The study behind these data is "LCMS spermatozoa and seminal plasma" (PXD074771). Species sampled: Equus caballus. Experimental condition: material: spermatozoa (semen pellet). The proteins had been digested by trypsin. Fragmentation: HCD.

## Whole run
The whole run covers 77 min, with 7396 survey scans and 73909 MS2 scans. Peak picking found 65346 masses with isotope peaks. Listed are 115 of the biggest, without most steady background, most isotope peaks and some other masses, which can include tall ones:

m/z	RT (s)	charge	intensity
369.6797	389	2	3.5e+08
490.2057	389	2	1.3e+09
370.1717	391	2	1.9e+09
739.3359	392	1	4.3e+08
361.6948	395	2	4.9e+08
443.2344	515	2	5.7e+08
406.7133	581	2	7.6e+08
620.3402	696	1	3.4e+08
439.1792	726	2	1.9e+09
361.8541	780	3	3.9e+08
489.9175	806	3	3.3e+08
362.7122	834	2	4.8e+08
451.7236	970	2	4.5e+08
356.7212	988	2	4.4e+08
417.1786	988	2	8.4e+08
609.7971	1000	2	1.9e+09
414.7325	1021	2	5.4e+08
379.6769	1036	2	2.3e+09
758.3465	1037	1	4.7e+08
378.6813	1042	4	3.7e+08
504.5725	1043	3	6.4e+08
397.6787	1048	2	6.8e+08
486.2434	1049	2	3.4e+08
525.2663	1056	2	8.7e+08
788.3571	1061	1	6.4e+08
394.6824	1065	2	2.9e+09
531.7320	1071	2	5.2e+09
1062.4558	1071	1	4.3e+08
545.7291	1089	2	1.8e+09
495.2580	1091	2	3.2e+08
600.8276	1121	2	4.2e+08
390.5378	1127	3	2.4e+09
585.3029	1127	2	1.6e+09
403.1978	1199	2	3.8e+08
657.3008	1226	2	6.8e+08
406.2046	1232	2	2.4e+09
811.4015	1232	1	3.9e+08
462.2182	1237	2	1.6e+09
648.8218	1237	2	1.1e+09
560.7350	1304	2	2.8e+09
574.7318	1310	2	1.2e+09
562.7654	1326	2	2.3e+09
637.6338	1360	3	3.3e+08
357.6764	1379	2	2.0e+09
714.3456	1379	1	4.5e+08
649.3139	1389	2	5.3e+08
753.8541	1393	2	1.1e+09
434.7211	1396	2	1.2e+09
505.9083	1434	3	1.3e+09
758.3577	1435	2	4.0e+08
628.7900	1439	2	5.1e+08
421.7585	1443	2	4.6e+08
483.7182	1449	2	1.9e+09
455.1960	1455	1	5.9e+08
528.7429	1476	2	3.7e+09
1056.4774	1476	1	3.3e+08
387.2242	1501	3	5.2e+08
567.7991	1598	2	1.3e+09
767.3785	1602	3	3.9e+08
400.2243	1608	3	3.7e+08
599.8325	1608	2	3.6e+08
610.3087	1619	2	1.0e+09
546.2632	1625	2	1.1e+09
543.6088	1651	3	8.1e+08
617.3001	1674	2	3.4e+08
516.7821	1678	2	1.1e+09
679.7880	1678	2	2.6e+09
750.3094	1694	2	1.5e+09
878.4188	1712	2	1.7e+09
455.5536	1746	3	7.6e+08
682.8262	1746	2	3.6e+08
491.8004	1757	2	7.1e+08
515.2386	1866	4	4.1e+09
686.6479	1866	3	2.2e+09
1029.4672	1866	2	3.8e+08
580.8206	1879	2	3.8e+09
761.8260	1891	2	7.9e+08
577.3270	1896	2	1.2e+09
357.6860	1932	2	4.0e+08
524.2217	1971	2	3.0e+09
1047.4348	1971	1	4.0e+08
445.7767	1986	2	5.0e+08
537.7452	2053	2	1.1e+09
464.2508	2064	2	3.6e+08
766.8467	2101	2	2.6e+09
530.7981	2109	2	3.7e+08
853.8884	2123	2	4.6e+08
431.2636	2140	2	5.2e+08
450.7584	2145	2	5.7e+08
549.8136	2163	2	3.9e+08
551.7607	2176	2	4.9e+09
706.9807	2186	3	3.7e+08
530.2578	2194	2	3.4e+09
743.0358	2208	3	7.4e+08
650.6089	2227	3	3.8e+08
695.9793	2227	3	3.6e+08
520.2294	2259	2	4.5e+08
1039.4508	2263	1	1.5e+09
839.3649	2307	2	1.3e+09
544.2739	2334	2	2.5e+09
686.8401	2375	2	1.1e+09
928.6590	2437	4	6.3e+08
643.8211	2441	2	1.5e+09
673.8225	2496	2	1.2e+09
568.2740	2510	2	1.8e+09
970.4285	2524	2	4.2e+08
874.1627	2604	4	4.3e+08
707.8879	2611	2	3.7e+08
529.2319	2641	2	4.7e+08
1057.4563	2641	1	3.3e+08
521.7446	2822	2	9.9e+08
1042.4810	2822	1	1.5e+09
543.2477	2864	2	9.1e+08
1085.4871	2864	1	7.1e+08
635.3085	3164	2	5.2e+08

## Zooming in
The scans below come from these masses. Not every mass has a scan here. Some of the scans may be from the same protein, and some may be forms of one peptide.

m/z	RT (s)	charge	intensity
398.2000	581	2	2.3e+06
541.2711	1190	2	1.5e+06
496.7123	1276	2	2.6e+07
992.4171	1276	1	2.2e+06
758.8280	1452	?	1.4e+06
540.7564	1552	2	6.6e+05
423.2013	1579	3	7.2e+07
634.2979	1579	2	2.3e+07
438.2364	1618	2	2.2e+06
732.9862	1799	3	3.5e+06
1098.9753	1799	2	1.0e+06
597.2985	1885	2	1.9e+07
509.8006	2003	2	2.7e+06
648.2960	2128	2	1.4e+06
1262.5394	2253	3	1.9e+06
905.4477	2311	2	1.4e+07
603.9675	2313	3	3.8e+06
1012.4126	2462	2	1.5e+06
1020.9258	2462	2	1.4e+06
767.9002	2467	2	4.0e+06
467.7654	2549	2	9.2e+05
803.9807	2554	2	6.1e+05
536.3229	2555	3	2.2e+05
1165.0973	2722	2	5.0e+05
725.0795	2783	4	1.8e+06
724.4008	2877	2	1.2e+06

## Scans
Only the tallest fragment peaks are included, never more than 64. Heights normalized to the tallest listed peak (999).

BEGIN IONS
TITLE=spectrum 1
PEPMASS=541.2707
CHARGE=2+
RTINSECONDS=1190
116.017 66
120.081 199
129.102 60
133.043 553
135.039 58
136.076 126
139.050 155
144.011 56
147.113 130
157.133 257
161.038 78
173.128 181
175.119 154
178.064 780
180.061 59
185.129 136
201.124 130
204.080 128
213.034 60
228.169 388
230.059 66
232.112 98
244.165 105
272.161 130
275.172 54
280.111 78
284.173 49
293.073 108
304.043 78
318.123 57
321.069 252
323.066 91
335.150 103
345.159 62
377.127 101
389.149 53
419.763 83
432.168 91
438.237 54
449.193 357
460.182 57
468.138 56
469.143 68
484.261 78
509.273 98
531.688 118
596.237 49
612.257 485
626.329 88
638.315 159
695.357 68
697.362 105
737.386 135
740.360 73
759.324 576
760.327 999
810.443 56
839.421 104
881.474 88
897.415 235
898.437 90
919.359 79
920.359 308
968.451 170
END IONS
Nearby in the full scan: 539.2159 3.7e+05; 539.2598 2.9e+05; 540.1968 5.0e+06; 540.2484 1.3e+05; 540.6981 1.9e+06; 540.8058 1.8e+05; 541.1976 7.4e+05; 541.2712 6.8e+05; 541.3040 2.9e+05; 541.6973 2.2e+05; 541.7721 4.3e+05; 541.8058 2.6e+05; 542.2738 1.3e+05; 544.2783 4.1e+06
Top hit: IAC[+57.0215]VEAYQK
Assignment confidence: confident
From: Serine peptidase inhibitor, Kunitz type 4 (SPINT4, A0A5F5PRM3)
Fragment assignments: 129.102 -> y1-H2O | 133.043 -> C(cam) immonium | 136.076 -> Y immonium | 147.113 -> y1 | 157.133 -> a2 | 185.129 -> b2 | 275.172 -> y2 | 345.159 -> b3 | 438.237 -> y3 | 509.273 -> y4 | 638.315 -> y5 | 737.386 -> y6 | 897.415 -> y7 | 968.451 -> y8

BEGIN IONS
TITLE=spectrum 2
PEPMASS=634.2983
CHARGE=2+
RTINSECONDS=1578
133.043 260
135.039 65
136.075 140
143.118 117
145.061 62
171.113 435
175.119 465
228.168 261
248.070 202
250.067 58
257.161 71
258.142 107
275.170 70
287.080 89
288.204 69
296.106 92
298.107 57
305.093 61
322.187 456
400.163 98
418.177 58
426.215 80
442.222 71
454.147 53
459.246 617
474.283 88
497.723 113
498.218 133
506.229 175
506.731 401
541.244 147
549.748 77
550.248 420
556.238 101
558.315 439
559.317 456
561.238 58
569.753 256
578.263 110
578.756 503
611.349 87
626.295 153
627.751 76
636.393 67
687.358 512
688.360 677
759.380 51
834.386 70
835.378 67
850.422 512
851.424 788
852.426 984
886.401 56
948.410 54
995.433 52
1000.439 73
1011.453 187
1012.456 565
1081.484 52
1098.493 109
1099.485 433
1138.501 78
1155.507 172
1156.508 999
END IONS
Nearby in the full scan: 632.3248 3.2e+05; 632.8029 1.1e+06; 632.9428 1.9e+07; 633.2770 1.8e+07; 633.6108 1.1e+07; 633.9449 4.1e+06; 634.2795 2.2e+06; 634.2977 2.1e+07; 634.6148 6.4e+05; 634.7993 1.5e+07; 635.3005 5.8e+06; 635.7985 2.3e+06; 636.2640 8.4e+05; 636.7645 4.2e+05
Top hit: LGSC[+57.0215]YEVHFR
Assignment confidence: confident
From: Serine peptidase inhibitor, Kunitz type 4 (SPINT4, A0A5F5PRM3)
Fragment assignments: 133.043 -> C(cam) immonium | 136.075 -> Y immonium | 143.118 -> a2 | 171.113 -> b2 | 175.119 -> y1 | 258.142 -> b3 | 287.080 -> int(GSC[+57.0215]-H2O) | 305.093 -> int(GSC[+57.0215]) | 322.187 -> y2 | 400.163 -> b4-H2O | 418.177 -> b4 | 442.222 -> y3-NH3 | 459.246 -> y3 | 558.315 -> y4 | 687.358 -> y5 | 850.422 -> y6

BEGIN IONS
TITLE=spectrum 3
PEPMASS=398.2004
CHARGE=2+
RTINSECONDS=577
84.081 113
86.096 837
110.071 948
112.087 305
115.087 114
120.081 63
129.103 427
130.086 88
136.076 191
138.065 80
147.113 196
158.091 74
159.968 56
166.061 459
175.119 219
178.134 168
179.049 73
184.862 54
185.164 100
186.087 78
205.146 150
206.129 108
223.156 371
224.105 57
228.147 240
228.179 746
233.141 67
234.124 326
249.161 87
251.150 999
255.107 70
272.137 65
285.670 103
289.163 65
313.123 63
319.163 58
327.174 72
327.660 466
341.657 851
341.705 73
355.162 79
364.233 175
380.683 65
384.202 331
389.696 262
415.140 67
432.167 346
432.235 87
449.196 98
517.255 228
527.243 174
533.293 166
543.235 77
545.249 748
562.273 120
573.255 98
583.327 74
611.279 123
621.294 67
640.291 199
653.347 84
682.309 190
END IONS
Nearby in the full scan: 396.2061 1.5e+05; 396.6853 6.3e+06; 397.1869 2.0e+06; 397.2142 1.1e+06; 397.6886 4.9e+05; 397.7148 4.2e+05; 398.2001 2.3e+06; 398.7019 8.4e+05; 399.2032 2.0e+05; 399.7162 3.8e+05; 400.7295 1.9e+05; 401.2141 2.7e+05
Top hit: no peptide assigned

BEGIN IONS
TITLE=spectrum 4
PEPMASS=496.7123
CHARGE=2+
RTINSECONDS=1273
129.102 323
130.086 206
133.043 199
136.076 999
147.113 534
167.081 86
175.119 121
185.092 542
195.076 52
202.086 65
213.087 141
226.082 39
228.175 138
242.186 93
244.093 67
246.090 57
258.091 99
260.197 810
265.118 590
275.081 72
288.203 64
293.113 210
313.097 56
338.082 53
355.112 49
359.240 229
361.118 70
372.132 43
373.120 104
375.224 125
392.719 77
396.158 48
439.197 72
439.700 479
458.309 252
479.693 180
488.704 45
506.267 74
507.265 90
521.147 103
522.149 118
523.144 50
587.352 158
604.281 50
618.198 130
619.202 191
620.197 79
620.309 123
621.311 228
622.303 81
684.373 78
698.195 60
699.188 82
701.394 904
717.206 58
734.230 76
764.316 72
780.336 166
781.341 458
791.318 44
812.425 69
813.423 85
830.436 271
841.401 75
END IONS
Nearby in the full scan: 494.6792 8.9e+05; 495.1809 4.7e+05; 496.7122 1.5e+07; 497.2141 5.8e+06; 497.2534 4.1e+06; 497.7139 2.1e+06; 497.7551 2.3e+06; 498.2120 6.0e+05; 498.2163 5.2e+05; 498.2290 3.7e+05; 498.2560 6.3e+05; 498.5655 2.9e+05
Top hit: DPC[+57.0215]NMDLK
Assignment confidence: confident
From: Serine peptidase inhibitor, Kunitz type 4 (SPINT4, A0A5F5PRM3)
Fragment assignments: 129.102 -> y1-H2O | 130.086 -> y1-NH3 | 133.043 -> C(cam) immonium | 147.113 -> y1 | 185.092 -> a2 | 195.076 -> b2-H2O | 213.087 -> b2 | 242.186 -> y2-H2O | 260.197 -> y2 | 355.112 -> b3-H2O | 361.118 -> int(NMD) | 372.132 -> int(PC[+57.0215]N) | 373.120 -> b3 | 375.224 -> y3 | 439.197 -> y7(2+) | 506.267 -> y4 | 521.147 -> int(C[+57.0215]NMD) | 618.198 -> b5 | 620.309 -> y5 | 780.336 -> y6
Likely interfering peptide: YENEVALR (2+), giving 175.119 -> y1 | 288.203 -> y2 | 293.113 -> b2 | 359.240 -> y3 | 458.309 -> y4 | 587.352 -> y5 | 701.394 -> y6 | 830.436 -> y7

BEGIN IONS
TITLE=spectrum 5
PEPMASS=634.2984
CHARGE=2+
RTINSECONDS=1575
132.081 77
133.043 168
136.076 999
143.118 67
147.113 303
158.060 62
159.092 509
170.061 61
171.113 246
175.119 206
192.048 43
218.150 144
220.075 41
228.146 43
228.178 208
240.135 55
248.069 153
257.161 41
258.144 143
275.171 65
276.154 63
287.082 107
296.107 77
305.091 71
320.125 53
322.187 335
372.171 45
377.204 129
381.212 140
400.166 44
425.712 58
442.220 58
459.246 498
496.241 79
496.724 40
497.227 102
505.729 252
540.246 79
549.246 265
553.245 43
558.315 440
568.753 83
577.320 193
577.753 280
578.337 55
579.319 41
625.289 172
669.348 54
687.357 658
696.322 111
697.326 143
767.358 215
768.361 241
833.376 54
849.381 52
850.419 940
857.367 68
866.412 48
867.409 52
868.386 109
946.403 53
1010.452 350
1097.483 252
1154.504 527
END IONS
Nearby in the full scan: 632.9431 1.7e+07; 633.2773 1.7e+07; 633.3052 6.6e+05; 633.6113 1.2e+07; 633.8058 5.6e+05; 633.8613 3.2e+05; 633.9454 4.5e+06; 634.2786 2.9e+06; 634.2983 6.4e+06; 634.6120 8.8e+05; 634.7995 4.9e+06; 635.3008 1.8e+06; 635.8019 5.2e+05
The same precursor as scan 2 and at about the same time. Shared peaks include that scan's b2, b3, y1, y2, y3, y4, y5 and y6.
Top hit: LGSC[+57.0215]YEVHFR
Assignment confidence: confident
From: Serine peptidase inhibitor, Kunitz type 4 (SPINT4, A0A5F5PRM3)
Fragment assignments: 133.043 -> C(cam) immonium | 136.076 -> Y immonium | 143.118 -> a2 | 171.113 -> b2 | 175.119 -> y1 | 220.075 -> int(SC[+57.0215]-CO) | 240.135 -> b3-H2O | 248.069 -> int(SC[+57.0215]) | 258.144 -> b3 | 287.082 -> int(GSC[+57.0215]-H2O) | 305.091 -> int(GSC[+57.0215]) | 322.187 -> y2 | 400.166 -> b4-H2O | 425.712 -> y6(2+) | 442.220 -> y3-NH3 | 459.246 -> y3 | 496.724 -> y7-H2O(2+) | 505.729 -> y7(2+) | 549.246 -> y8(2+) | 558.315 -> y4 | 568.753 -> y9-H2O(2+) | 577.753 -> y9(2+) | 625.289 -> parent-H2O(2+) | 669.348 -> y5-H2O | 687.357 -> y5 | 850.419 -> y6 | 946.403 -> b8 | 1010.452 -> y7 | 1097.483 -> y8 | 1154.504 -> y9

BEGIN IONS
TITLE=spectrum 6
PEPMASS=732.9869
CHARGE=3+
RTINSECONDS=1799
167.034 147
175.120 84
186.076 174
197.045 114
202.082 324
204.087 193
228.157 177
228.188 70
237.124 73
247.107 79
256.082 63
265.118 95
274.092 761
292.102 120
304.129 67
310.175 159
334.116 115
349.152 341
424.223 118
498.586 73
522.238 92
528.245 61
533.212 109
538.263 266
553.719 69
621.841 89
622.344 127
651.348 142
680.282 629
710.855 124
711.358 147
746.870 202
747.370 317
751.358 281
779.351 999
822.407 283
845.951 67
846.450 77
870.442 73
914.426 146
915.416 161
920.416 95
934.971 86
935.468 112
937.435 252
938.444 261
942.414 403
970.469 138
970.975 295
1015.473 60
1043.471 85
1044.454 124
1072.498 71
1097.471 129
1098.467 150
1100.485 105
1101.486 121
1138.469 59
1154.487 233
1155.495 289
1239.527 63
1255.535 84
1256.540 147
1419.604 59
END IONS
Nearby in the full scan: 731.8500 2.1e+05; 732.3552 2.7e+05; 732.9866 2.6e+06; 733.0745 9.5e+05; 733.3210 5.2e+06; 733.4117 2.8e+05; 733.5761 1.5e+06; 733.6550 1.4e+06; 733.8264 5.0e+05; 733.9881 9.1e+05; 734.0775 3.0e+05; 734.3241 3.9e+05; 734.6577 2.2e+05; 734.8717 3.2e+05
Top hit: RC[+57.0215]ESFVYTGC[+57.0215]DGNLNNYK
Assignment confidence: confident
From: Serine peptidase inhibitor, Kunitz type 4 (SPINT4, A0A5F5PRM3)
Fragment assignments: 310.175 -> y2 | 424.223 -> y3 | 522.238 -> b8(2+) | 533.212 -> b4 | 538.263 -> y4 | 651.348 -> y5 | 680.282 -> b5 | 751.358 -> a6 | 779.351 -> b6 | 822.407 -> y7 | 920.416 -> y8-NH3 | 937.435 -> y8 | 938.444 -> y8+i | 942.414 -> b7 | 1015.473 -> a8 | 1043.471 -> b8 | 1097.471 -> y9 | 1098.467 -> y9+i | 1100.485 -> b9 | 1101.486 -> b9+i | 1154.487 -> y10 | 1155.495 -> y10+i | 1255.535 -> y11

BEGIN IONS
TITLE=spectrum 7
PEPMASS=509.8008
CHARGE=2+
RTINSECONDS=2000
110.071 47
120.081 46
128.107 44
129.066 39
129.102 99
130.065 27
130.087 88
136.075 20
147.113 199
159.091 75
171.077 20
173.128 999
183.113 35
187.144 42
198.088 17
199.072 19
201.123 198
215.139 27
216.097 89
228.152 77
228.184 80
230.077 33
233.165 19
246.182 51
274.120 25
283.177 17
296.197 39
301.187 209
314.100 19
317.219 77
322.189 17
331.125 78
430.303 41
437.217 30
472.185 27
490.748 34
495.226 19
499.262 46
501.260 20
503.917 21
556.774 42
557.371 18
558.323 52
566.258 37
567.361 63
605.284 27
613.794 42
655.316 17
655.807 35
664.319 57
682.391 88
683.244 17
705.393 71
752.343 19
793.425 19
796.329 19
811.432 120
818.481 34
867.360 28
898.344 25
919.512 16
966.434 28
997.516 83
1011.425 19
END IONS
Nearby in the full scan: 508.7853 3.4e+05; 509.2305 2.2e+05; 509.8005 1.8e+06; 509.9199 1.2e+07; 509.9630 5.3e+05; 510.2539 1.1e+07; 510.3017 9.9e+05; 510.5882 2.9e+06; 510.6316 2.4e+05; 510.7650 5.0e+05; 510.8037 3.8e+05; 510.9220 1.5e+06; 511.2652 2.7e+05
Top hit: VTLFSAVPGK
Assignment confidence: confident
From: Acyl-coenzyme A thioesterase 13 (ACOT13, A0A3Q2HGG3)
Fragment assignments: 120.081 -> F immonium | 129.102 -> y1-H2O | 130.087 -> y1-NH3 | 147.113 -> y1 | 173.128 -> a2 | 183.113 -> b2-H2O | 187.144 -> int(TL-CO) | 201.123 -> b2 | 215.139 -> int(TL) | 283.177 -> y3-H2O | 296.197 -> b3-H2O | 301.187 -> y3 | 558.323 -> y6 | 705.393 -> y7 | 818.481 -> y8
Likely interfering peptide: SLTNDWEDHLAVK (3+), giving 246.182 -> y2 | 317.219 -> y3 | 430.303 -> y4 | 567.361 -> y5 | 682.391 -> y6 | 811.432 -> y7 | 997.516 -> y8

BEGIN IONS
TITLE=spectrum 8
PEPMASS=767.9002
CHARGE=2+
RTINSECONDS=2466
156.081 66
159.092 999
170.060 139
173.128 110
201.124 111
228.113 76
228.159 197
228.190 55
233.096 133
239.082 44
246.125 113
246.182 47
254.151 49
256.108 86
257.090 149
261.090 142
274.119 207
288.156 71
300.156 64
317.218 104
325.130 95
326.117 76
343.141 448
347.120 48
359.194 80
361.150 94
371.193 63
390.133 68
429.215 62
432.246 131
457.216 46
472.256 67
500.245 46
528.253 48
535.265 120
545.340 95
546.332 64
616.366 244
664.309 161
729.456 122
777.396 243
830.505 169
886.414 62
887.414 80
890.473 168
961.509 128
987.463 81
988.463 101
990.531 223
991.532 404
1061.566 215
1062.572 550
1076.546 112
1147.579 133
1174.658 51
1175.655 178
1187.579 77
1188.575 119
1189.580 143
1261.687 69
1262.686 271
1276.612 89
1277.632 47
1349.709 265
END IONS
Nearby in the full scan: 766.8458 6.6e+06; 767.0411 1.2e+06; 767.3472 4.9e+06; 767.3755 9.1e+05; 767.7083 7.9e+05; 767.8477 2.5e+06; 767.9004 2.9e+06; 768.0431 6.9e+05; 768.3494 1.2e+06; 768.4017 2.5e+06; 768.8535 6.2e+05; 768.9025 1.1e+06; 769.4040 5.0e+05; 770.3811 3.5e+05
Top hit: WSSLAC[+57.0215]TIALDAVK
Assignment confidence: confident
From: T-complex protein 1 subunit gamma (CCT3, F6V3D5)
Fragment assignments: 159.092 -> W immonium | 246.125 -> a2 | 246.182 -> y2 | 256.108 -> b2-H2O | 274.119 -> b2 | 288.156 -> int(SSL) | 300.156 -> int(ALD) | 317.218 -> y3 | 343.141 -> b3-H2O | 359.194 -> int(SSLA) | 361.150 -> b3 | 371.193 -> int(ALDA) | 432.246 -> y4 | 545.340 -> y5 | 616.366 -> y6 | 729.456 -> y7 | 830.505 -> y8 | 990.531 -> y9 | 1061.566 -> y10 | 1174.658 -> y11 | 1261.687 -> y12

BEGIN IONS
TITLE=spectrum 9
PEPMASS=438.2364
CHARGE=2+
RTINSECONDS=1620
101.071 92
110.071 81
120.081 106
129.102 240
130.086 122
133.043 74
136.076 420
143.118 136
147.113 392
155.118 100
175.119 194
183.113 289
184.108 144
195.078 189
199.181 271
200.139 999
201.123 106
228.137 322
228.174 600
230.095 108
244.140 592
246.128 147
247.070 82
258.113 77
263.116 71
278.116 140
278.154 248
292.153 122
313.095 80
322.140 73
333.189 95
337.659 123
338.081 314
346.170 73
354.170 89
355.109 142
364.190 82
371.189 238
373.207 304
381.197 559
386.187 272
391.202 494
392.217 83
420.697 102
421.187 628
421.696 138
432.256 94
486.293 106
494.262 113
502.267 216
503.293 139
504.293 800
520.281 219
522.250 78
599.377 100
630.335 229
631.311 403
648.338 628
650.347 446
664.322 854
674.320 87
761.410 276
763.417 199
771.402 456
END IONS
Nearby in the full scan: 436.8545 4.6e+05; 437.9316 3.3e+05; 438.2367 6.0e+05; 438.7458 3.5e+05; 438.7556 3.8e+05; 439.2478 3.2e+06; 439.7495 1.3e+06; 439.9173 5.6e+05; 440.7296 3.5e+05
Top hit: NLQELMK
Assignment confidence: probable
From: Acyl-coenzyme A thioesterase 13 (ACOT13, A0A3Q2HGG3)
Fragment assignments: 101.071 -> Q immonium | 129.102 -> y1-H2O | 130.086 -> y1-NH3 | 147.113 -> y1 | 200.139 -> a2 | 228.137 -> b2 | 278.154 -> y2 | 502.267 -> y4-H2O | 520.281 -> y4 | 630.335 -> y5-H2O | 631.311 -> y5-NH3 | 648.338 -> y5

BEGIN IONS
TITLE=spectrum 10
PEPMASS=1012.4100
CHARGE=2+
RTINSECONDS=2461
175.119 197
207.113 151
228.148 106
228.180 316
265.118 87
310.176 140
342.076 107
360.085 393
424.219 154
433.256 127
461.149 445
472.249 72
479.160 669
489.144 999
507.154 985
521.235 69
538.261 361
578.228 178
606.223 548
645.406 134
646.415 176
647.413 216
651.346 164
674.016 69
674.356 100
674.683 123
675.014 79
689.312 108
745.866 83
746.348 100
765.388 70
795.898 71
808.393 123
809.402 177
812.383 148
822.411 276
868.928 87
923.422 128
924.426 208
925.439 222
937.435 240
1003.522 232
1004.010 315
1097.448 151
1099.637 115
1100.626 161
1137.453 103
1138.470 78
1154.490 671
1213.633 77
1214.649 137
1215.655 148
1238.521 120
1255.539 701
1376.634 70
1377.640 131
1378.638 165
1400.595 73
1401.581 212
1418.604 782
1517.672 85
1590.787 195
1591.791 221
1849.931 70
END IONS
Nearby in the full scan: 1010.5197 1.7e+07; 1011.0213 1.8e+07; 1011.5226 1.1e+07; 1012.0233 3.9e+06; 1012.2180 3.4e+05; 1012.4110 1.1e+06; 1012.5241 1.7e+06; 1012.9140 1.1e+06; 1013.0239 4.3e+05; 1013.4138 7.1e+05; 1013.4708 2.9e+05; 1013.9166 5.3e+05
Compared with scan 6, this peptide measures about 173.13 Da lighter. Shared peaks include that scan's y2, y3, y4, y5, y7, y8, y10 and y11. Shifted by that mass: that scan's b4 to 360.085 (b3 here), b5 to 507.154 (b4 here), b6 to 606.223 (b5 here).
Top hit: C[+39.9949]ESFVYTGC[+57.0215]DGNLNNYK
Assignment confidence: likely
From: Serine peptidase inhibitor, Kunitz type 4 (SPINT4, A0A5F5PRM3), if the peptide is right
Fragment assignments: 265.118 -> int(YT) | 310.176 -> y2 | 342.076 -> b3-H2O | 360.085 -> b3 | 424.219 -> y3 | 479.160 -> a4 | 489.144 -> b4-H2O | 507.154 -> b4 | 521.235 -> y4-NH3 | 538.261 -> y4 | 578.228 -> a5 | 606.223 -> b5 | 651.346 -> y5 | 765.388 -> y6 | 822.411 -> y7 | 937.435 -> y8 | 1137.453 -> y10-NH3 | 1154.490 -> y10 | 1238.521 -> y11-NH3 | 1255.539 -> y11 | 1400.595 -> y12-H2O | 1401.581 -> y12-NH3 | 1418.604 -> y12 | 1517.672 -> y13

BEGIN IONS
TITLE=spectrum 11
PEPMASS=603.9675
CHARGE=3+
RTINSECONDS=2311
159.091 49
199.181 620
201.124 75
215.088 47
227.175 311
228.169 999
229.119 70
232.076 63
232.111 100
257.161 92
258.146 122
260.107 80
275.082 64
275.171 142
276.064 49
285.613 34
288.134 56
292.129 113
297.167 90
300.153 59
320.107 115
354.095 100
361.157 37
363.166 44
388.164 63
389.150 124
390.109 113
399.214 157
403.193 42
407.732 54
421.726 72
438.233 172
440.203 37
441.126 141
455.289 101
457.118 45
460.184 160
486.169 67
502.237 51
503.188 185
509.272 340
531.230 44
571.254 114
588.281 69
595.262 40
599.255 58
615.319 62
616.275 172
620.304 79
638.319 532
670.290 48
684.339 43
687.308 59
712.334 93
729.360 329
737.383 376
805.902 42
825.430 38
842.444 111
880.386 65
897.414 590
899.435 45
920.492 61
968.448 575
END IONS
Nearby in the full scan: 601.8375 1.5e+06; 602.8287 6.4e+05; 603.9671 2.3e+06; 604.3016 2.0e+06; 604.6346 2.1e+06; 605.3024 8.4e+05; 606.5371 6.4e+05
Relative to scan 1, this peptide measures about 728.35 Da heavier. Shared peaks include scan 1's y2, y3, y4, y5, y6, y7 and y8.
Top hit: LIIDC[+57.0215]NIAC[+57.0215]VEAYQK
Assignment confidence: confident
From: Serine peptidase inhibitor, Kunitz type 4 (SPINT4, A0A5F5PRM3)
Fragment assignments: 199.181 -> a2 | 201.124 -> int(ID-CO) | 227.175 -> b2 | 229.119 -> int(ID) | 232.076 -> int(AC[+57.0215]) | 232.111 -> int(C[+57.0215]V-CO) | 257.161 -> y2-H2O | 258.146 -> y2-NH3 | 260.107 -> int(C[+57.0215]V) | 275.082 -> int(C[+57.0215]N) | 275.171 -> y2 | 276.064 -> int(DC[+57.0215]) | 292.129 -> int(YQ) | 300.153 -> int(VEA) | 363.166 -> int(AYQ) | 388.164 -> int(C[+57.0215]NI) | 389.150 -> int(IDC[+57.0215]) | 390.109 -> int(DC[+57.0215]N) | 438.233 -> y3 | 440.203 -> y7-H2O(2+) | 455.289 -> b4 | 460.184 -> int(AC[+57.0215]VE) | 502.237 -> int(IIDC[+57.0215]) | 509.272 -> y4 | 615.319 -> b5 | 620.304 -> y5-H2O | 638.319 -> y5 | 712.334 -> b6-NH3 | 729.360 -> b6 | 737.383 -> y6 | 842.444 -> b7 | 880.386 -> y7-NH3 | 897.414 -> y7 | 968.448 -> y8

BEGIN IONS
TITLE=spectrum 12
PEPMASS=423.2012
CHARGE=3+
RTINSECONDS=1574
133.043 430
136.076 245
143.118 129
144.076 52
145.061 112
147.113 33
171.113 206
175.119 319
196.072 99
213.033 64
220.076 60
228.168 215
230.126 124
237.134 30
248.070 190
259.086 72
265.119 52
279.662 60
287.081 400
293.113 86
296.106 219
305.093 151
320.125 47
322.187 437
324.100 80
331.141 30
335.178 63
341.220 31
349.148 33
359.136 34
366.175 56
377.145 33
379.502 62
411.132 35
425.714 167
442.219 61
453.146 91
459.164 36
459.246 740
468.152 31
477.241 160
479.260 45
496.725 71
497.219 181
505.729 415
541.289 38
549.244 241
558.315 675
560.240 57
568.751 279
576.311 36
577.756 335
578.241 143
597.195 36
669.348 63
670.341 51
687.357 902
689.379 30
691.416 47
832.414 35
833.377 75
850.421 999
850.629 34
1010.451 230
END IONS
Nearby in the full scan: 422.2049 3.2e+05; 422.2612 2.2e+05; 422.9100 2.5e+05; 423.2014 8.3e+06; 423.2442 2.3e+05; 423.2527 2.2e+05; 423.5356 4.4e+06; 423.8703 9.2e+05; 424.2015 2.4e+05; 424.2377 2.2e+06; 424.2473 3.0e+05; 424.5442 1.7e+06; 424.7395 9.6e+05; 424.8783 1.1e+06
Same neutral mass as scan 2, in a different charge state and at about the same time. Shared peaks include that scan's b2, y1, y2, y3, y4, y5 and y6.
Top hit: LGSC[+57.0215]YEVHFR
Assignment confidence: confident
From: Serine peptidase inhibitor, Kunitz type 4 (SPINT4, A0A5F5PRM3)
Fragment assignments: 133.043 -> C(cam) immonium | 136.076 -> Y immonium | 143.118 -> a2 | 145.061 -> int(GS) | 171.113 -> b2 | 175.119 -> y1 | 220.076 -> int(SC[+57.0215]-CO) | 230.126 -> y3(2+) | 237.134 -> int(VH) | 248.070 -> int(SC[+57.0215]) | 265.119 -> int(YE-CO) | 279.662 -> y4(2+) | 287.081 -> int(GSC[+57.0215]-H2O) | 293.113 -> int(YE) | 296.106 -> int(C[+57.0215]Y-CO) | 305.093 -> int(GSC[+57.0215]) | 322.187 -> y2 | 324.100 -> int(C[+57.0215]Y) | 335.178 -> y5-H2O(2+) | 411.132 -> int(SC[+57.0215]Y) | 425.714 -> y6(2+) | 442.219 -> y3-NH3 | 453.146 -> int(C[+57.0215]YE) | 459.246 -> y3 | 468.152 -> int(GSC[+57.0215]Y) | 496.725 -> y7-H2O(2+) | 497.219 -> y7-NH3(2+) | 505.729 -> y7(2+) | 541.289 -> y4-NH3 | 549.244 -> y8(2+) | 558.315 -> y4 | 568.751 -> y9-H2O(2+) | 577.756 -> y9(2+) | 669.348 -> y5-H2O | 687.357 -> y5 | 832.414 -> y6-H2O | 850.421 -> y6 | 1010.451 -> y7
Likely interfering peptide: IHDIVLVGGSTR (3+), giving 366.175 -> b3 | 477.241 -> y5 | 479.260 -> b4 | 576.311 -> y6 | 691.416 -> b6

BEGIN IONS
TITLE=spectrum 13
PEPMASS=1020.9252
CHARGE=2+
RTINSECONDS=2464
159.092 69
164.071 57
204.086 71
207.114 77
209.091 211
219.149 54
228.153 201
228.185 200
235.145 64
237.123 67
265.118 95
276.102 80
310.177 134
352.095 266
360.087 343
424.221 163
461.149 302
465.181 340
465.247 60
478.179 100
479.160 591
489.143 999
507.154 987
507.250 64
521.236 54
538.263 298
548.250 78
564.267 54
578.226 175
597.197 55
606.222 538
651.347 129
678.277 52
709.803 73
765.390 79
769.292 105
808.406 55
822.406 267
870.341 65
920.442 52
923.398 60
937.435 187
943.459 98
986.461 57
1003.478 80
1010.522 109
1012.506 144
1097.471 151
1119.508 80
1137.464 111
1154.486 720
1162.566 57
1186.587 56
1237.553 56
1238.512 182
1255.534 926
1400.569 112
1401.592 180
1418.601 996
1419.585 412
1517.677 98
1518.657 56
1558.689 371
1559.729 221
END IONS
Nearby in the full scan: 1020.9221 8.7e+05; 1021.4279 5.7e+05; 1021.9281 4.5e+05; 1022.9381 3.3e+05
Compared with scan 6, the neutral mass is about 156.10 Da lighter. Recurring here: scan 6's y3, y4, y5, y7, y8, y9, y10 and y11.
Top hit: C[+57.0215]ESFVYTGC[+57.0215]DGNLNNYK
Assignment confidence: confident
From: Serine peptidase inhibitor, Kunitz type 4 (SPINT4, A0A5F5PRM3)
Fragment assignments: 310.177 -> y2 | 424.221 -> y3 | 521.236 -> y4-NH3 | 538.263 -> y4 | 651.347 -> y5 | 709.803 -> y12(2+) | 765.390 -> y6 | 822.406 -> y7 | 937.435 -> y8 | 1097.471 -> y9 | 1137.464 -> y10-NH3 | 1154.486 -> y10 | 1238.512 -> y11-NH3 | 1255.534 -> y11 | 1400.569 -> y12-H2O | 1401.592 -> y12-NH3 | 1418.601 -> y12 | 1517.677 -> y13

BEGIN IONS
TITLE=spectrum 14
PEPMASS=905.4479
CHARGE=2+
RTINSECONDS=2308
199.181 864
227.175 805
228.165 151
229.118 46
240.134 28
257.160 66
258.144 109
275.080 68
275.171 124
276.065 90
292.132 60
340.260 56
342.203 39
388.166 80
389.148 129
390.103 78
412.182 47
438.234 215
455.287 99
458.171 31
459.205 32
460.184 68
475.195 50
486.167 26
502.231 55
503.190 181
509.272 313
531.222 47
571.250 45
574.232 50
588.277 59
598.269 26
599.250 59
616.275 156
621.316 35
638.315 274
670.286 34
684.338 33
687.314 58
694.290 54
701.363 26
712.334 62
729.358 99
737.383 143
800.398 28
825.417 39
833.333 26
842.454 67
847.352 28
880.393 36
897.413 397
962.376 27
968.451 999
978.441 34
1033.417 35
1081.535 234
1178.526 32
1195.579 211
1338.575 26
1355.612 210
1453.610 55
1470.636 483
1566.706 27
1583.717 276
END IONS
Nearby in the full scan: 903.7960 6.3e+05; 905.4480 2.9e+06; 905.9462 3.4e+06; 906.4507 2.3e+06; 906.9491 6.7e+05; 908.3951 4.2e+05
The same neutral mass as scan 11, at another charge and at about the same time. Shared peaks include that scan's b6, y2, y3, y4, y5, y6, y7 and y8.
Top hit: LIIDC[+57.0215]NIAC[+57.0215]VEAYQK
Assignment confidence: confident
From: Serine peptidase inhibitor, Kunitz type 4 (SPINT4, A0A5F5PRM3)
Fragment assignments: 199.181 -> a2 | 227.175 -> b2 | 229.118 -> int(ID) | 257.160 -> y2-H2O | 258.144 -> y2-NH3 | 275.080 -> int(C[+57.0215]N) | 275.171 -> y2 | 276.065 -> int(DC[+57.0215]) | 292.132 -> int(YQ) | 340.260 -> b3 | 342.203 -> int(IID) | 388.166 -> int(C[+57.0215]NI) | 389.148 -> int(IDC[+57.0215]) | 438.234 -> y3 | 455.287 -> b4 | 459.205 -> int(C[+57.0215]NIA) | 460.184 -> int(AC[+57.0215]VE) | 502.231 -> int(IIDC[+57.0215]) | 503.190 -> int(IDC[+57.0215]N) | 509.272 -> y4 | 638.315 -> y5 | 701.363 -> a6 | 712.334 -> b6-NH3 | 729.358 -> b6 | 737.383 -> y6 | 825.417 -> b7-NH3 | 880.393 -> y7-NH3 | 897.413 -> y7 | 968.451 -> y8 | 1081.535 -> y9 | 1195.579 -> y10 | 1338.575 -> y11-NH3 | 1355.612 -> y11 | 1453.610 -> y12-NH3 | 1470.636 -> y12 | 1566.706 -> y13-NH3 | 1583.717 -> y13

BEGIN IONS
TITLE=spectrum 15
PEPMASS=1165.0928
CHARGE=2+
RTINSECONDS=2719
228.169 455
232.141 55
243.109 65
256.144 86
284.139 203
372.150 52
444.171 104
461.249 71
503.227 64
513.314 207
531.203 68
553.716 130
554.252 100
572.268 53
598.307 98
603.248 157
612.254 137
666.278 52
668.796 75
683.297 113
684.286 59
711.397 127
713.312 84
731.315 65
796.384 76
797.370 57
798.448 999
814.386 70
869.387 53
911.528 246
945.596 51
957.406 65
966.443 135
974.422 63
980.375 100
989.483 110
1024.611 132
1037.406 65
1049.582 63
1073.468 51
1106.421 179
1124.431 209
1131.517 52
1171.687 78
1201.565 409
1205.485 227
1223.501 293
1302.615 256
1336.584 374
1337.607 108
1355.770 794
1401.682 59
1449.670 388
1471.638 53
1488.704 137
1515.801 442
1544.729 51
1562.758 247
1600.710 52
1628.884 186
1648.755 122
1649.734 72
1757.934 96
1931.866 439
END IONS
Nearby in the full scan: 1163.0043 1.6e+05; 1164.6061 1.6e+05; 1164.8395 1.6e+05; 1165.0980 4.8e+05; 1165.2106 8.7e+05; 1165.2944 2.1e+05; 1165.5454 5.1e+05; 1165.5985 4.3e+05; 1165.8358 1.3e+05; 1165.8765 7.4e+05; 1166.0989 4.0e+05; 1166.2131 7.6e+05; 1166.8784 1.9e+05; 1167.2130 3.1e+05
Top hit: ESLNQELC[+57.0215]PSFLLPSTPALGR
Assignment confidence: confident
From: Choline transporter-like protein (SLC44A4, F6PQH3)
Fragment assignments: 232.141 -> y2 | 372.150 -> int(NQE) | 513.314 -> y5 | 554.252 -> b5-H2O | 572.268 -> b5 | 683.297 -> b6-H2O | 684.286 -> b6-NH3 | 796.384 -> b7-H2O | 797.370 -> b7-NH3 | 798.448 -> y8 | 911.528 -> y9 | 957.406 -> b8-NH3 | 974.422 -> b8 | 1024.611 -> y10 | 1171.687 -> y11 | 1355.770 -> y13 | 1515.801 -> y14 | 1628.884 -> y15 | 1757.934 -> y16
Likely interfering peptide: TYHTC[+57.0215]TTDGSVLLIPWC[+57.0215]SVTPDYDLHGAWK (3+), giving 461.249 -> y4 | 503.227 -> b4 | 598.307 -> y5 | 711.397 -> y6 | 980.375 -> b8 | 989.483 -> y8 | 1037.406 -> b9 | 1124.431 -> b10 | 1201.565 -> y10 | 1223.501 -> b11 | 1302.615 -> y11 | 1336.584 -> b12 | 1401.682 -> y12 | 1449.670 -> b13 | 1488.704 -> y13 | 1562.758 -> b14 | 1931.866 -> y16

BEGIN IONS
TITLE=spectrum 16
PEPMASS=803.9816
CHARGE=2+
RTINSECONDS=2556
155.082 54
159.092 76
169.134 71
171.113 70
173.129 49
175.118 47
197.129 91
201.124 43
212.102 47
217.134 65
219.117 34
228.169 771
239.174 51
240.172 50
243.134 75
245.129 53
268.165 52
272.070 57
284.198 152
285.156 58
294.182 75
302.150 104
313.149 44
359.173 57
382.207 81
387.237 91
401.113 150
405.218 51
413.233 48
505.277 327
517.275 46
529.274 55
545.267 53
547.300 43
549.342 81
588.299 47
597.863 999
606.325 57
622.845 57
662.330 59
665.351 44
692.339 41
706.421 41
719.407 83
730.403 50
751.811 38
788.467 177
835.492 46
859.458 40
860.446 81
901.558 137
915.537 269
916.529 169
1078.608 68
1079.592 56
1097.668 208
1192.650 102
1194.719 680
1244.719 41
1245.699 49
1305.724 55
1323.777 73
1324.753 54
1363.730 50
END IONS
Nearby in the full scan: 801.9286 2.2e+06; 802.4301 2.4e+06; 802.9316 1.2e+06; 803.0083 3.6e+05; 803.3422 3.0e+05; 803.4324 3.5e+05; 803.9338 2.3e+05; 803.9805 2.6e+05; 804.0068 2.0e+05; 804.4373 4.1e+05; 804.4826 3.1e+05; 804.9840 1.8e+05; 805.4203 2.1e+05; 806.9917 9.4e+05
Top hit: GLIEPPVLGQTILTR
Assignment confidence: confident
From: Galactosidase beta 1 like (GLB1L, A0A9L0TRA2)
Fragment assignments: 171.113 -> b2 | 175.118 -> y1 | 284.198 -> b3 | 294.182 -> int(PPV) | 413.233 -> b4 | 549.342 -> y10(2+) | 597.863 -> y11(2+) | 706.421 -> b7 | 788.467 -> y7 | 901.558 -> y8 | 1097.668 -> y10 | 1194.719 -> y11 | 1323.777 -> y12

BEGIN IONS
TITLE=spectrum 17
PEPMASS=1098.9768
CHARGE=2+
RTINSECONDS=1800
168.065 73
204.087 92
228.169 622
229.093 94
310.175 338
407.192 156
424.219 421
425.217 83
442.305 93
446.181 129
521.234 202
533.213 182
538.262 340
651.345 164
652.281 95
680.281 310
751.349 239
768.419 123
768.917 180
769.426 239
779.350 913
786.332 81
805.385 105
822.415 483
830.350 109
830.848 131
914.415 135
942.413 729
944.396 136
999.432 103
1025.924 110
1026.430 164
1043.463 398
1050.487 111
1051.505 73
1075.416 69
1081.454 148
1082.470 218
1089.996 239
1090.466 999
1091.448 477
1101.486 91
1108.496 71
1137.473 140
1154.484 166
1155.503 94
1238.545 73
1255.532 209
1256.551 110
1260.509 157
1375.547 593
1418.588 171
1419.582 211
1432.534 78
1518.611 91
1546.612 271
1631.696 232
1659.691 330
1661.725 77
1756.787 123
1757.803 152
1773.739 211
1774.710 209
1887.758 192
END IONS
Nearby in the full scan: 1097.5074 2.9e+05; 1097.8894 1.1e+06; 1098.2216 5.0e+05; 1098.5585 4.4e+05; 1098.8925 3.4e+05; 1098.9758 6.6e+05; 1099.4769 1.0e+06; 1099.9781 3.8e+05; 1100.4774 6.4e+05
Same neutral mass as scan 6, in a different charge state and at about the same time. Shared peaks include that scan's b8, y2, y3, y4, y5, y7, y10 and y11.
Top hit: RC[+57.0215]ESFVYTGC[+57.0215]DGNLNNYK
Assignment confidence: confident
From: Serine peptidase inhibitor, Kunitz type 4 (SPINT4, A0A5F5PRM3)
Fragment assignments: 229.093 -> int(NN) | 310.175 -> y2 | 407.192 -> y3-NH3 | 424.219 -> y3 | 446.181 -> b3 | 521.234 -> y4-NH3 | 533.213 -> b4 | 538.262 -> y4 | 651.345 -> y5 | 680.281 -> b5 | 779.350 -> b6 | 805.385 -> y7-NH3 | 822.415 -> y7 | 830.350 -> b14(2+) | 830.848 -> b14(2+)+i | 914.415 -> a7 | 942.413 -> b7 | 944.396 -> b16(2+) | 1025.924 -> b17(2+) | 1026.430 -> b8-NH3 | 1043.463 -> b8 | 1082.470 -> b9-H2O | 1090.466 -> parent-NH3(2+) | 1137.473 -> y10-NH3 | 1154.484 -> y10 | 1255.532 -> y11 | 1260.509 -> b10 | 1375.547 -> b11 | 1418.588 -> y12 | 1419.582 -> y12+i | 1518.611 -> a13 | 1546.612 -> b13 | 1631.696 -> a14 | 1659.691 -> b14 | 1773.739 -> b15 | 1887.758 -> b16

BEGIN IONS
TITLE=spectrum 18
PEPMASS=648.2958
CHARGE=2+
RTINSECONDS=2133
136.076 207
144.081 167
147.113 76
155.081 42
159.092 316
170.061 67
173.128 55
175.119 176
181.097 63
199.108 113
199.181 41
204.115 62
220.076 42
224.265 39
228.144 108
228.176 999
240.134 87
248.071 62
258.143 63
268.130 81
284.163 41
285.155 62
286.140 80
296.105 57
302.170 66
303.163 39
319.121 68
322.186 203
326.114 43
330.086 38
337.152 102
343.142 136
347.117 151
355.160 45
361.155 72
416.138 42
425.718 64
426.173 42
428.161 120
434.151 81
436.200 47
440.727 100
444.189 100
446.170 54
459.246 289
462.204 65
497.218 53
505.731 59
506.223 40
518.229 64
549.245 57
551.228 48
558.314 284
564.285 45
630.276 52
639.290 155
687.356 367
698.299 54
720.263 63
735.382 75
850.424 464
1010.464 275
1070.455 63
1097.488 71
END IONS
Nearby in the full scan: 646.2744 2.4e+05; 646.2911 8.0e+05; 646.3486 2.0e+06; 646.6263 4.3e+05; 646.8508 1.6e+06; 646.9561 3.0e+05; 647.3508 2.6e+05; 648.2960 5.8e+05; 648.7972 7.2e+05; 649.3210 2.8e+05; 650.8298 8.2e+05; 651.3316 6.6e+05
Compared with scan 5, the neutral mass is about 27.99 Da heavier. Recurring here: that scan's y4, y5, y6, y6(2+), y7, y7(2+), y8 and y8(2+). Shifted by that mass: scan 5's b2 to 199.108, b3 to 286.140.
Top hit: [+27.9949]-LGSC[+57.0215]YEVHFR
Assignment confidence: probable
From: Serine peptidase inhibitor, Kunitz type 4 (SPINT4, A0A5F5PRM3)
Fragment assignments: 136.076 -> Y immonium | 175.119 -> y1 | 181.097 -> b2-H2O | 199.108 -> b2 | 220.076 -> int(SC[+57.0215]-CO) | 248.071 -> int(SC[+57.0215]) | 258.143 -> a3 | 268.130 -> b3-H2O | 286.140 -> b3 | 322.186 -> y2 | 425.718 -> y6(2+) | 428.161 -> b4-H2O | 446.170 -> b4 | 459.246 -> y3 | 497.218 -> y7-NH3(2+) | 505.731 -> y7(2+) | 549.245 -> y8(2+) | 558.314 -> y4 | 639.290 -> parent-H2O(2+) | 687.356 -> y5 | 720.263 -> b6-H2O | 850.424 -> y6 | 1010.464 -> y7 | 1097.488 -> y8

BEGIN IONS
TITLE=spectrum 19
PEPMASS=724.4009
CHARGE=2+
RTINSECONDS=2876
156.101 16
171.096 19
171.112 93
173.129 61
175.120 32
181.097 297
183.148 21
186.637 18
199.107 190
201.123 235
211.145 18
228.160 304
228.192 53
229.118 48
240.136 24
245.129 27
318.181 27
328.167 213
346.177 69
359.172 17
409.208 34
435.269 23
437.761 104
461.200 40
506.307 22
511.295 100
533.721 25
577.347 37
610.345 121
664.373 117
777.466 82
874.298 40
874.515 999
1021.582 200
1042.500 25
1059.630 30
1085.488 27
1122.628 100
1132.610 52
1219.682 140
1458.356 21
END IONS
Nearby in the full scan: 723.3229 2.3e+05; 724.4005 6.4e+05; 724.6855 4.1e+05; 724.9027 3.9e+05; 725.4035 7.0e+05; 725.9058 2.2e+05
Top hit: DIPTFPLSAAFIR
Assignment confidence: confident
From: Choline transporter-like protein (SLC44A4, F6PQH3)
Fragment assignments: 171.112 -> int(PT-CO) | 175.120 -> y1 | 181.097 -> int(PT-H2O) | 183.148 -> int(IP-CO) | 199.107 -> int(PT) | 201.123 -> a2 | 211.145 -> int(IP) | 229.118 -> b2 | 245.129 -> int(FP) | 328.167 -> int(PTF-H2O) | 346.177 -> int(PTF) | 409.208 -> b4-H2O | 435.269 -> y3 | 437.761 -> y8(2+) | 506.307 -> y4 | 511.295 -> y9(2+) | 577.347 -> y5 | 610.345 -> y11(2+) | 664.373 -> y6 | 777.466 -> y7 | 874.515 -> y8 | 1021.582 -> y9 | 1122.628 -> y10 | 1219.682 -> y11

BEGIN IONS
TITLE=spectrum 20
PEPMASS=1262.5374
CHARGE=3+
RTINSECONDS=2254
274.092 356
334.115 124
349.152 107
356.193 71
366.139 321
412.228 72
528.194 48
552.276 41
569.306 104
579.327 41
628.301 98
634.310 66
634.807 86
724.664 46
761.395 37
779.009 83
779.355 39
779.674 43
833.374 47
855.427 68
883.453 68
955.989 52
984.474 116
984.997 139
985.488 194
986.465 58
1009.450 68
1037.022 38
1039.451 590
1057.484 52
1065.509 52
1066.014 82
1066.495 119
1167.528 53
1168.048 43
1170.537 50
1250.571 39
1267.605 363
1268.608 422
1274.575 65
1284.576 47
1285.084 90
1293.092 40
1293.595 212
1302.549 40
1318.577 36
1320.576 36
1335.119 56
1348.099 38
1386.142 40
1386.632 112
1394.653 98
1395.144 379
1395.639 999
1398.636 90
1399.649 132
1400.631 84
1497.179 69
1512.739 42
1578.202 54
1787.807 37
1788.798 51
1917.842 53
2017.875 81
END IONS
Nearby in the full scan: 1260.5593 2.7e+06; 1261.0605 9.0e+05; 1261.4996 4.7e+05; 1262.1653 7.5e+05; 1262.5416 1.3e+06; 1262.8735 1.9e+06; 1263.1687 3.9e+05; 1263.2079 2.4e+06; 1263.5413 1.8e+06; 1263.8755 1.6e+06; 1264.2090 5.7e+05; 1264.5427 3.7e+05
Top hit: unknown

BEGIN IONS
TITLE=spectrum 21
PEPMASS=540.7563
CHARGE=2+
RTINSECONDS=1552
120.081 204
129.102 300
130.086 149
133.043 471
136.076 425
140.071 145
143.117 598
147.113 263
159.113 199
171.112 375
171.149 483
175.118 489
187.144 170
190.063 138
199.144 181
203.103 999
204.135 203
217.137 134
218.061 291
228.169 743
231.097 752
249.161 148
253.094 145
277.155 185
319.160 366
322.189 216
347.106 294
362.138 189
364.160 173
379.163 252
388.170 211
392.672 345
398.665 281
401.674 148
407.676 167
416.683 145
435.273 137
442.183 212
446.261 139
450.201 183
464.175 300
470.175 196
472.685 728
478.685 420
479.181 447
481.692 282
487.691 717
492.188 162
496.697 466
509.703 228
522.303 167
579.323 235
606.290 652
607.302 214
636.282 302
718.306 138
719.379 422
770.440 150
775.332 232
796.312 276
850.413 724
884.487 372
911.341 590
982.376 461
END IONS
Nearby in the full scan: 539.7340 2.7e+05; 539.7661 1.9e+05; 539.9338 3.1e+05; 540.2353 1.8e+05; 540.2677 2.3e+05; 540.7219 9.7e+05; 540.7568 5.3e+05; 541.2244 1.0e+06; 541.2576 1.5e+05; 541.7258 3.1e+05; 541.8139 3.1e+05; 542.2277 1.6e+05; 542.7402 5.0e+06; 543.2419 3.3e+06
Top hit: TEMIC[+57.0215]GELK
Assignment confidence: confident
From: Serine peptidase inhibitor, Kunitz type 4 (SPINT4, A0A5F5PRM3)
Fragment assignments: 129.102 -> y1-H2O | 130.086 -> y1-NH3 | 133.043 -> C(cam) immonium | 147.113 -> y1 | 203.103 -> a2 | 231.097 -> b2 | 362.138 -> b3 | 446.261 -> y4 | 606.290 -> y5 | 719.379 -> y6 | 850.413 -> y7

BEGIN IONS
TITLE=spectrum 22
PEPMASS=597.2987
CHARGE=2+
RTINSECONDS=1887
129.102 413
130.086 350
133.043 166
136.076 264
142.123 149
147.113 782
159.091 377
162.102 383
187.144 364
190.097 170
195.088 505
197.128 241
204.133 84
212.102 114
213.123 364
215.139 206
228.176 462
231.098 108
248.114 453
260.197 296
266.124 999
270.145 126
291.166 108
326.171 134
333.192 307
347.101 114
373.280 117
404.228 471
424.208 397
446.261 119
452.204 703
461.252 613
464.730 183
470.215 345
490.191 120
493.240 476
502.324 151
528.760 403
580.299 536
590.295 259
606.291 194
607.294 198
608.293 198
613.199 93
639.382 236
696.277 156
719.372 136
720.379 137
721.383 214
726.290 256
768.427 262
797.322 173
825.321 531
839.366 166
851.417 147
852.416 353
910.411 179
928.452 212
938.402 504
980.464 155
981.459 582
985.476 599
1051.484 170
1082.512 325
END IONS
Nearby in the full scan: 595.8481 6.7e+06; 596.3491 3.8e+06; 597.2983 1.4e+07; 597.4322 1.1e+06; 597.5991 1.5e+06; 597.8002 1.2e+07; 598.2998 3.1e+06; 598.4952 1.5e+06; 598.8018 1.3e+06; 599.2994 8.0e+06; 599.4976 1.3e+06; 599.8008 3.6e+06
Compared with scan 21, this peptide measures about 113.08 Da heavier. Recurring here: that scan's y1, y4, y5 and y6.
Top hit: LTEMIC[+57.0215]GELK
Assignment confidence: probable
From: Serine peptidase inhibitor, Kunitz type 4 (SPINT4, A0A5F5PRM3)
Fragment assignments: 129.102 -> y1-H2O | 130.086 -> y1-NH3 | 133.043 -> C(cam) immonium | 147.113 -> y1 | 187.144 -> a2 | 197.128 -> b2-H2O | 215.139 -> b2 | 260.197 -> y2 | 326.171 -> b3-H2O | 446.261 -> y4 | 606.291 -> y5 | 719.372 -> y6

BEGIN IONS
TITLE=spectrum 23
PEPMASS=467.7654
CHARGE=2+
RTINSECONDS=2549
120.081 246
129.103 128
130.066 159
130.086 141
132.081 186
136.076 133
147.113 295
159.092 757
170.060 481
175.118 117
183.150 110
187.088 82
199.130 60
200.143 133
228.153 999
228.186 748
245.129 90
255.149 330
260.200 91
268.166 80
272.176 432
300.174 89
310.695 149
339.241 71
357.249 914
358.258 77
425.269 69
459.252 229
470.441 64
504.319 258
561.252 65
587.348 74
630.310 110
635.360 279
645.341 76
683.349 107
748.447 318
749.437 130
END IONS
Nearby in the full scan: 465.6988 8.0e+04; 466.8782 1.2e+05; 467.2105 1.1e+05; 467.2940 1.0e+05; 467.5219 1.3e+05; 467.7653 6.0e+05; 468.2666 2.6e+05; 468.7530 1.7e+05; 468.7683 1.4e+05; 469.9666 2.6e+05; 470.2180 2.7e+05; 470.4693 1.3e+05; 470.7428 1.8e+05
Top hit: WLMFPLK
Assignment confidence: confident
From: Galactosidase beta 1 like (GLB1L, A0A9L0TRA2)
Fragment assignments: 120.081 -> F immonium | 129.103 -> y1-H2O | 130.086 -> y1-NH3 | 147.113 -> y1 | 159.092 -> W immonium | 245.129 -> int(FP) | 260.200 -> y2 | 272.176 -> a2 | 300.174 -> b2 | 339.241 -> y3-H2O | 357.249 -> y3 | 459.252 -> parent-NH3(2+) | 504.319 -> y4 | 635.360 -> y5 | 748.447 -> y6

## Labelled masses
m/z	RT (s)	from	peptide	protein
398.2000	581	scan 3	no label	-
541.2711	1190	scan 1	IAC[+57.0215]VEAYQK	SPINT4
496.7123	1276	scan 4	DPC[+57.0215]NMDLK	SPINT4
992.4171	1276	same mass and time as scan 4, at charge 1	DPC[+57.0215]NMDLK	SPINT4
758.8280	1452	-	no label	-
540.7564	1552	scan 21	TEMIC[+57.0215]GELK	SPINT4
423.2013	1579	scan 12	LGSC[+57.0215]YEVHFR	SPINT4
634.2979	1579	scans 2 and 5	LGSC[+57.0215]YEVHFR	SPINT4
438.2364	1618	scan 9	NLQELMK	ACOT13
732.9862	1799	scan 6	RC[+57.0215]ESFVYTGC[+57.0215]DGNLNNYK	SPINT4
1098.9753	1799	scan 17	RC[+57.0215]ESFVYTGC[+57.0215]DGNLNNYK	SPINT4
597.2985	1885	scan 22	LTEMIC[+57.0215]GELK	SPINT4
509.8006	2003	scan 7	VTLFSAVPGK	ACOT13
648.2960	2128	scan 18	[+27.9949]-LGSC[+57.0215]YEVHFR	SPINT4
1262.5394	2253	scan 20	no label	-
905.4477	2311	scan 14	LIIDC[+57.0215]NIAC[+57.0215]VEAYQK	SPINT4
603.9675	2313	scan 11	LIIDC[+57.0215]NIAC[+57.0215]VEAYQK	SPINT4
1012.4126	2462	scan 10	C[+39.9949]ESFVYTGC[+57.0215]DGNLNNYK (uncertain)	SPINT4, if the peptide is right
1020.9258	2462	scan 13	C[+57.0215]ESFVYTGC[+57.0215]DGNLNNYK	SPINT4
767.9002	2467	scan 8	WSSLAC[+57.0215]TIALDAVK	CCT3
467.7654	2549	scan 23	WLMFPLK	GLB1L
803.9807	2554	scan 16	GLIEPPVLGQTILTR	GLB1L
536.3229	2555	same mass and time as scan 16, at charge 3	GLIEPPVLGQTILTR	GLB1L
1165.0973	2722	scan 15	ESLNQELC[+57.0215]PSFLLPSTPALGR	SLC44A4
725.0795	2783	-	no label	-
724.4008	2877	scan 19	DIPTFPLSAAFIR	SLC44A4

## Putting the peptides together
- Scans 1, 2, 4, 5, 6, 11, 12, 13, 14, 17, 18, 21 and 22: 8 peptides of Serine peptidase inhibitor, Kunitz type 4 (SPINT4, A0A5F5PRM3). These scans cover residues 29-56 and 65-97 of its 99 residues. Scan 10 may belong here too.
- Scans 7 and 9: 2 peptides of Acyl-coenzyme A thioesterase 13 (ACOT13, A0A3Q2HGG3). These scans cover residues 41-47 and 62-71 of its 174 residues.
- Scans 15 and 19: 2 peptides of Choline transporter-like protein (SLC44A4, F6PQH3). These scans cover residues 160-180 and 479-491 of its 708 residues.
- Scans 16 and 23: 2 peptides of Galactosidase beta 1 like (GLB1L, A0A9L0TRA2). These scans cover residues 590-611 of its 750 residues.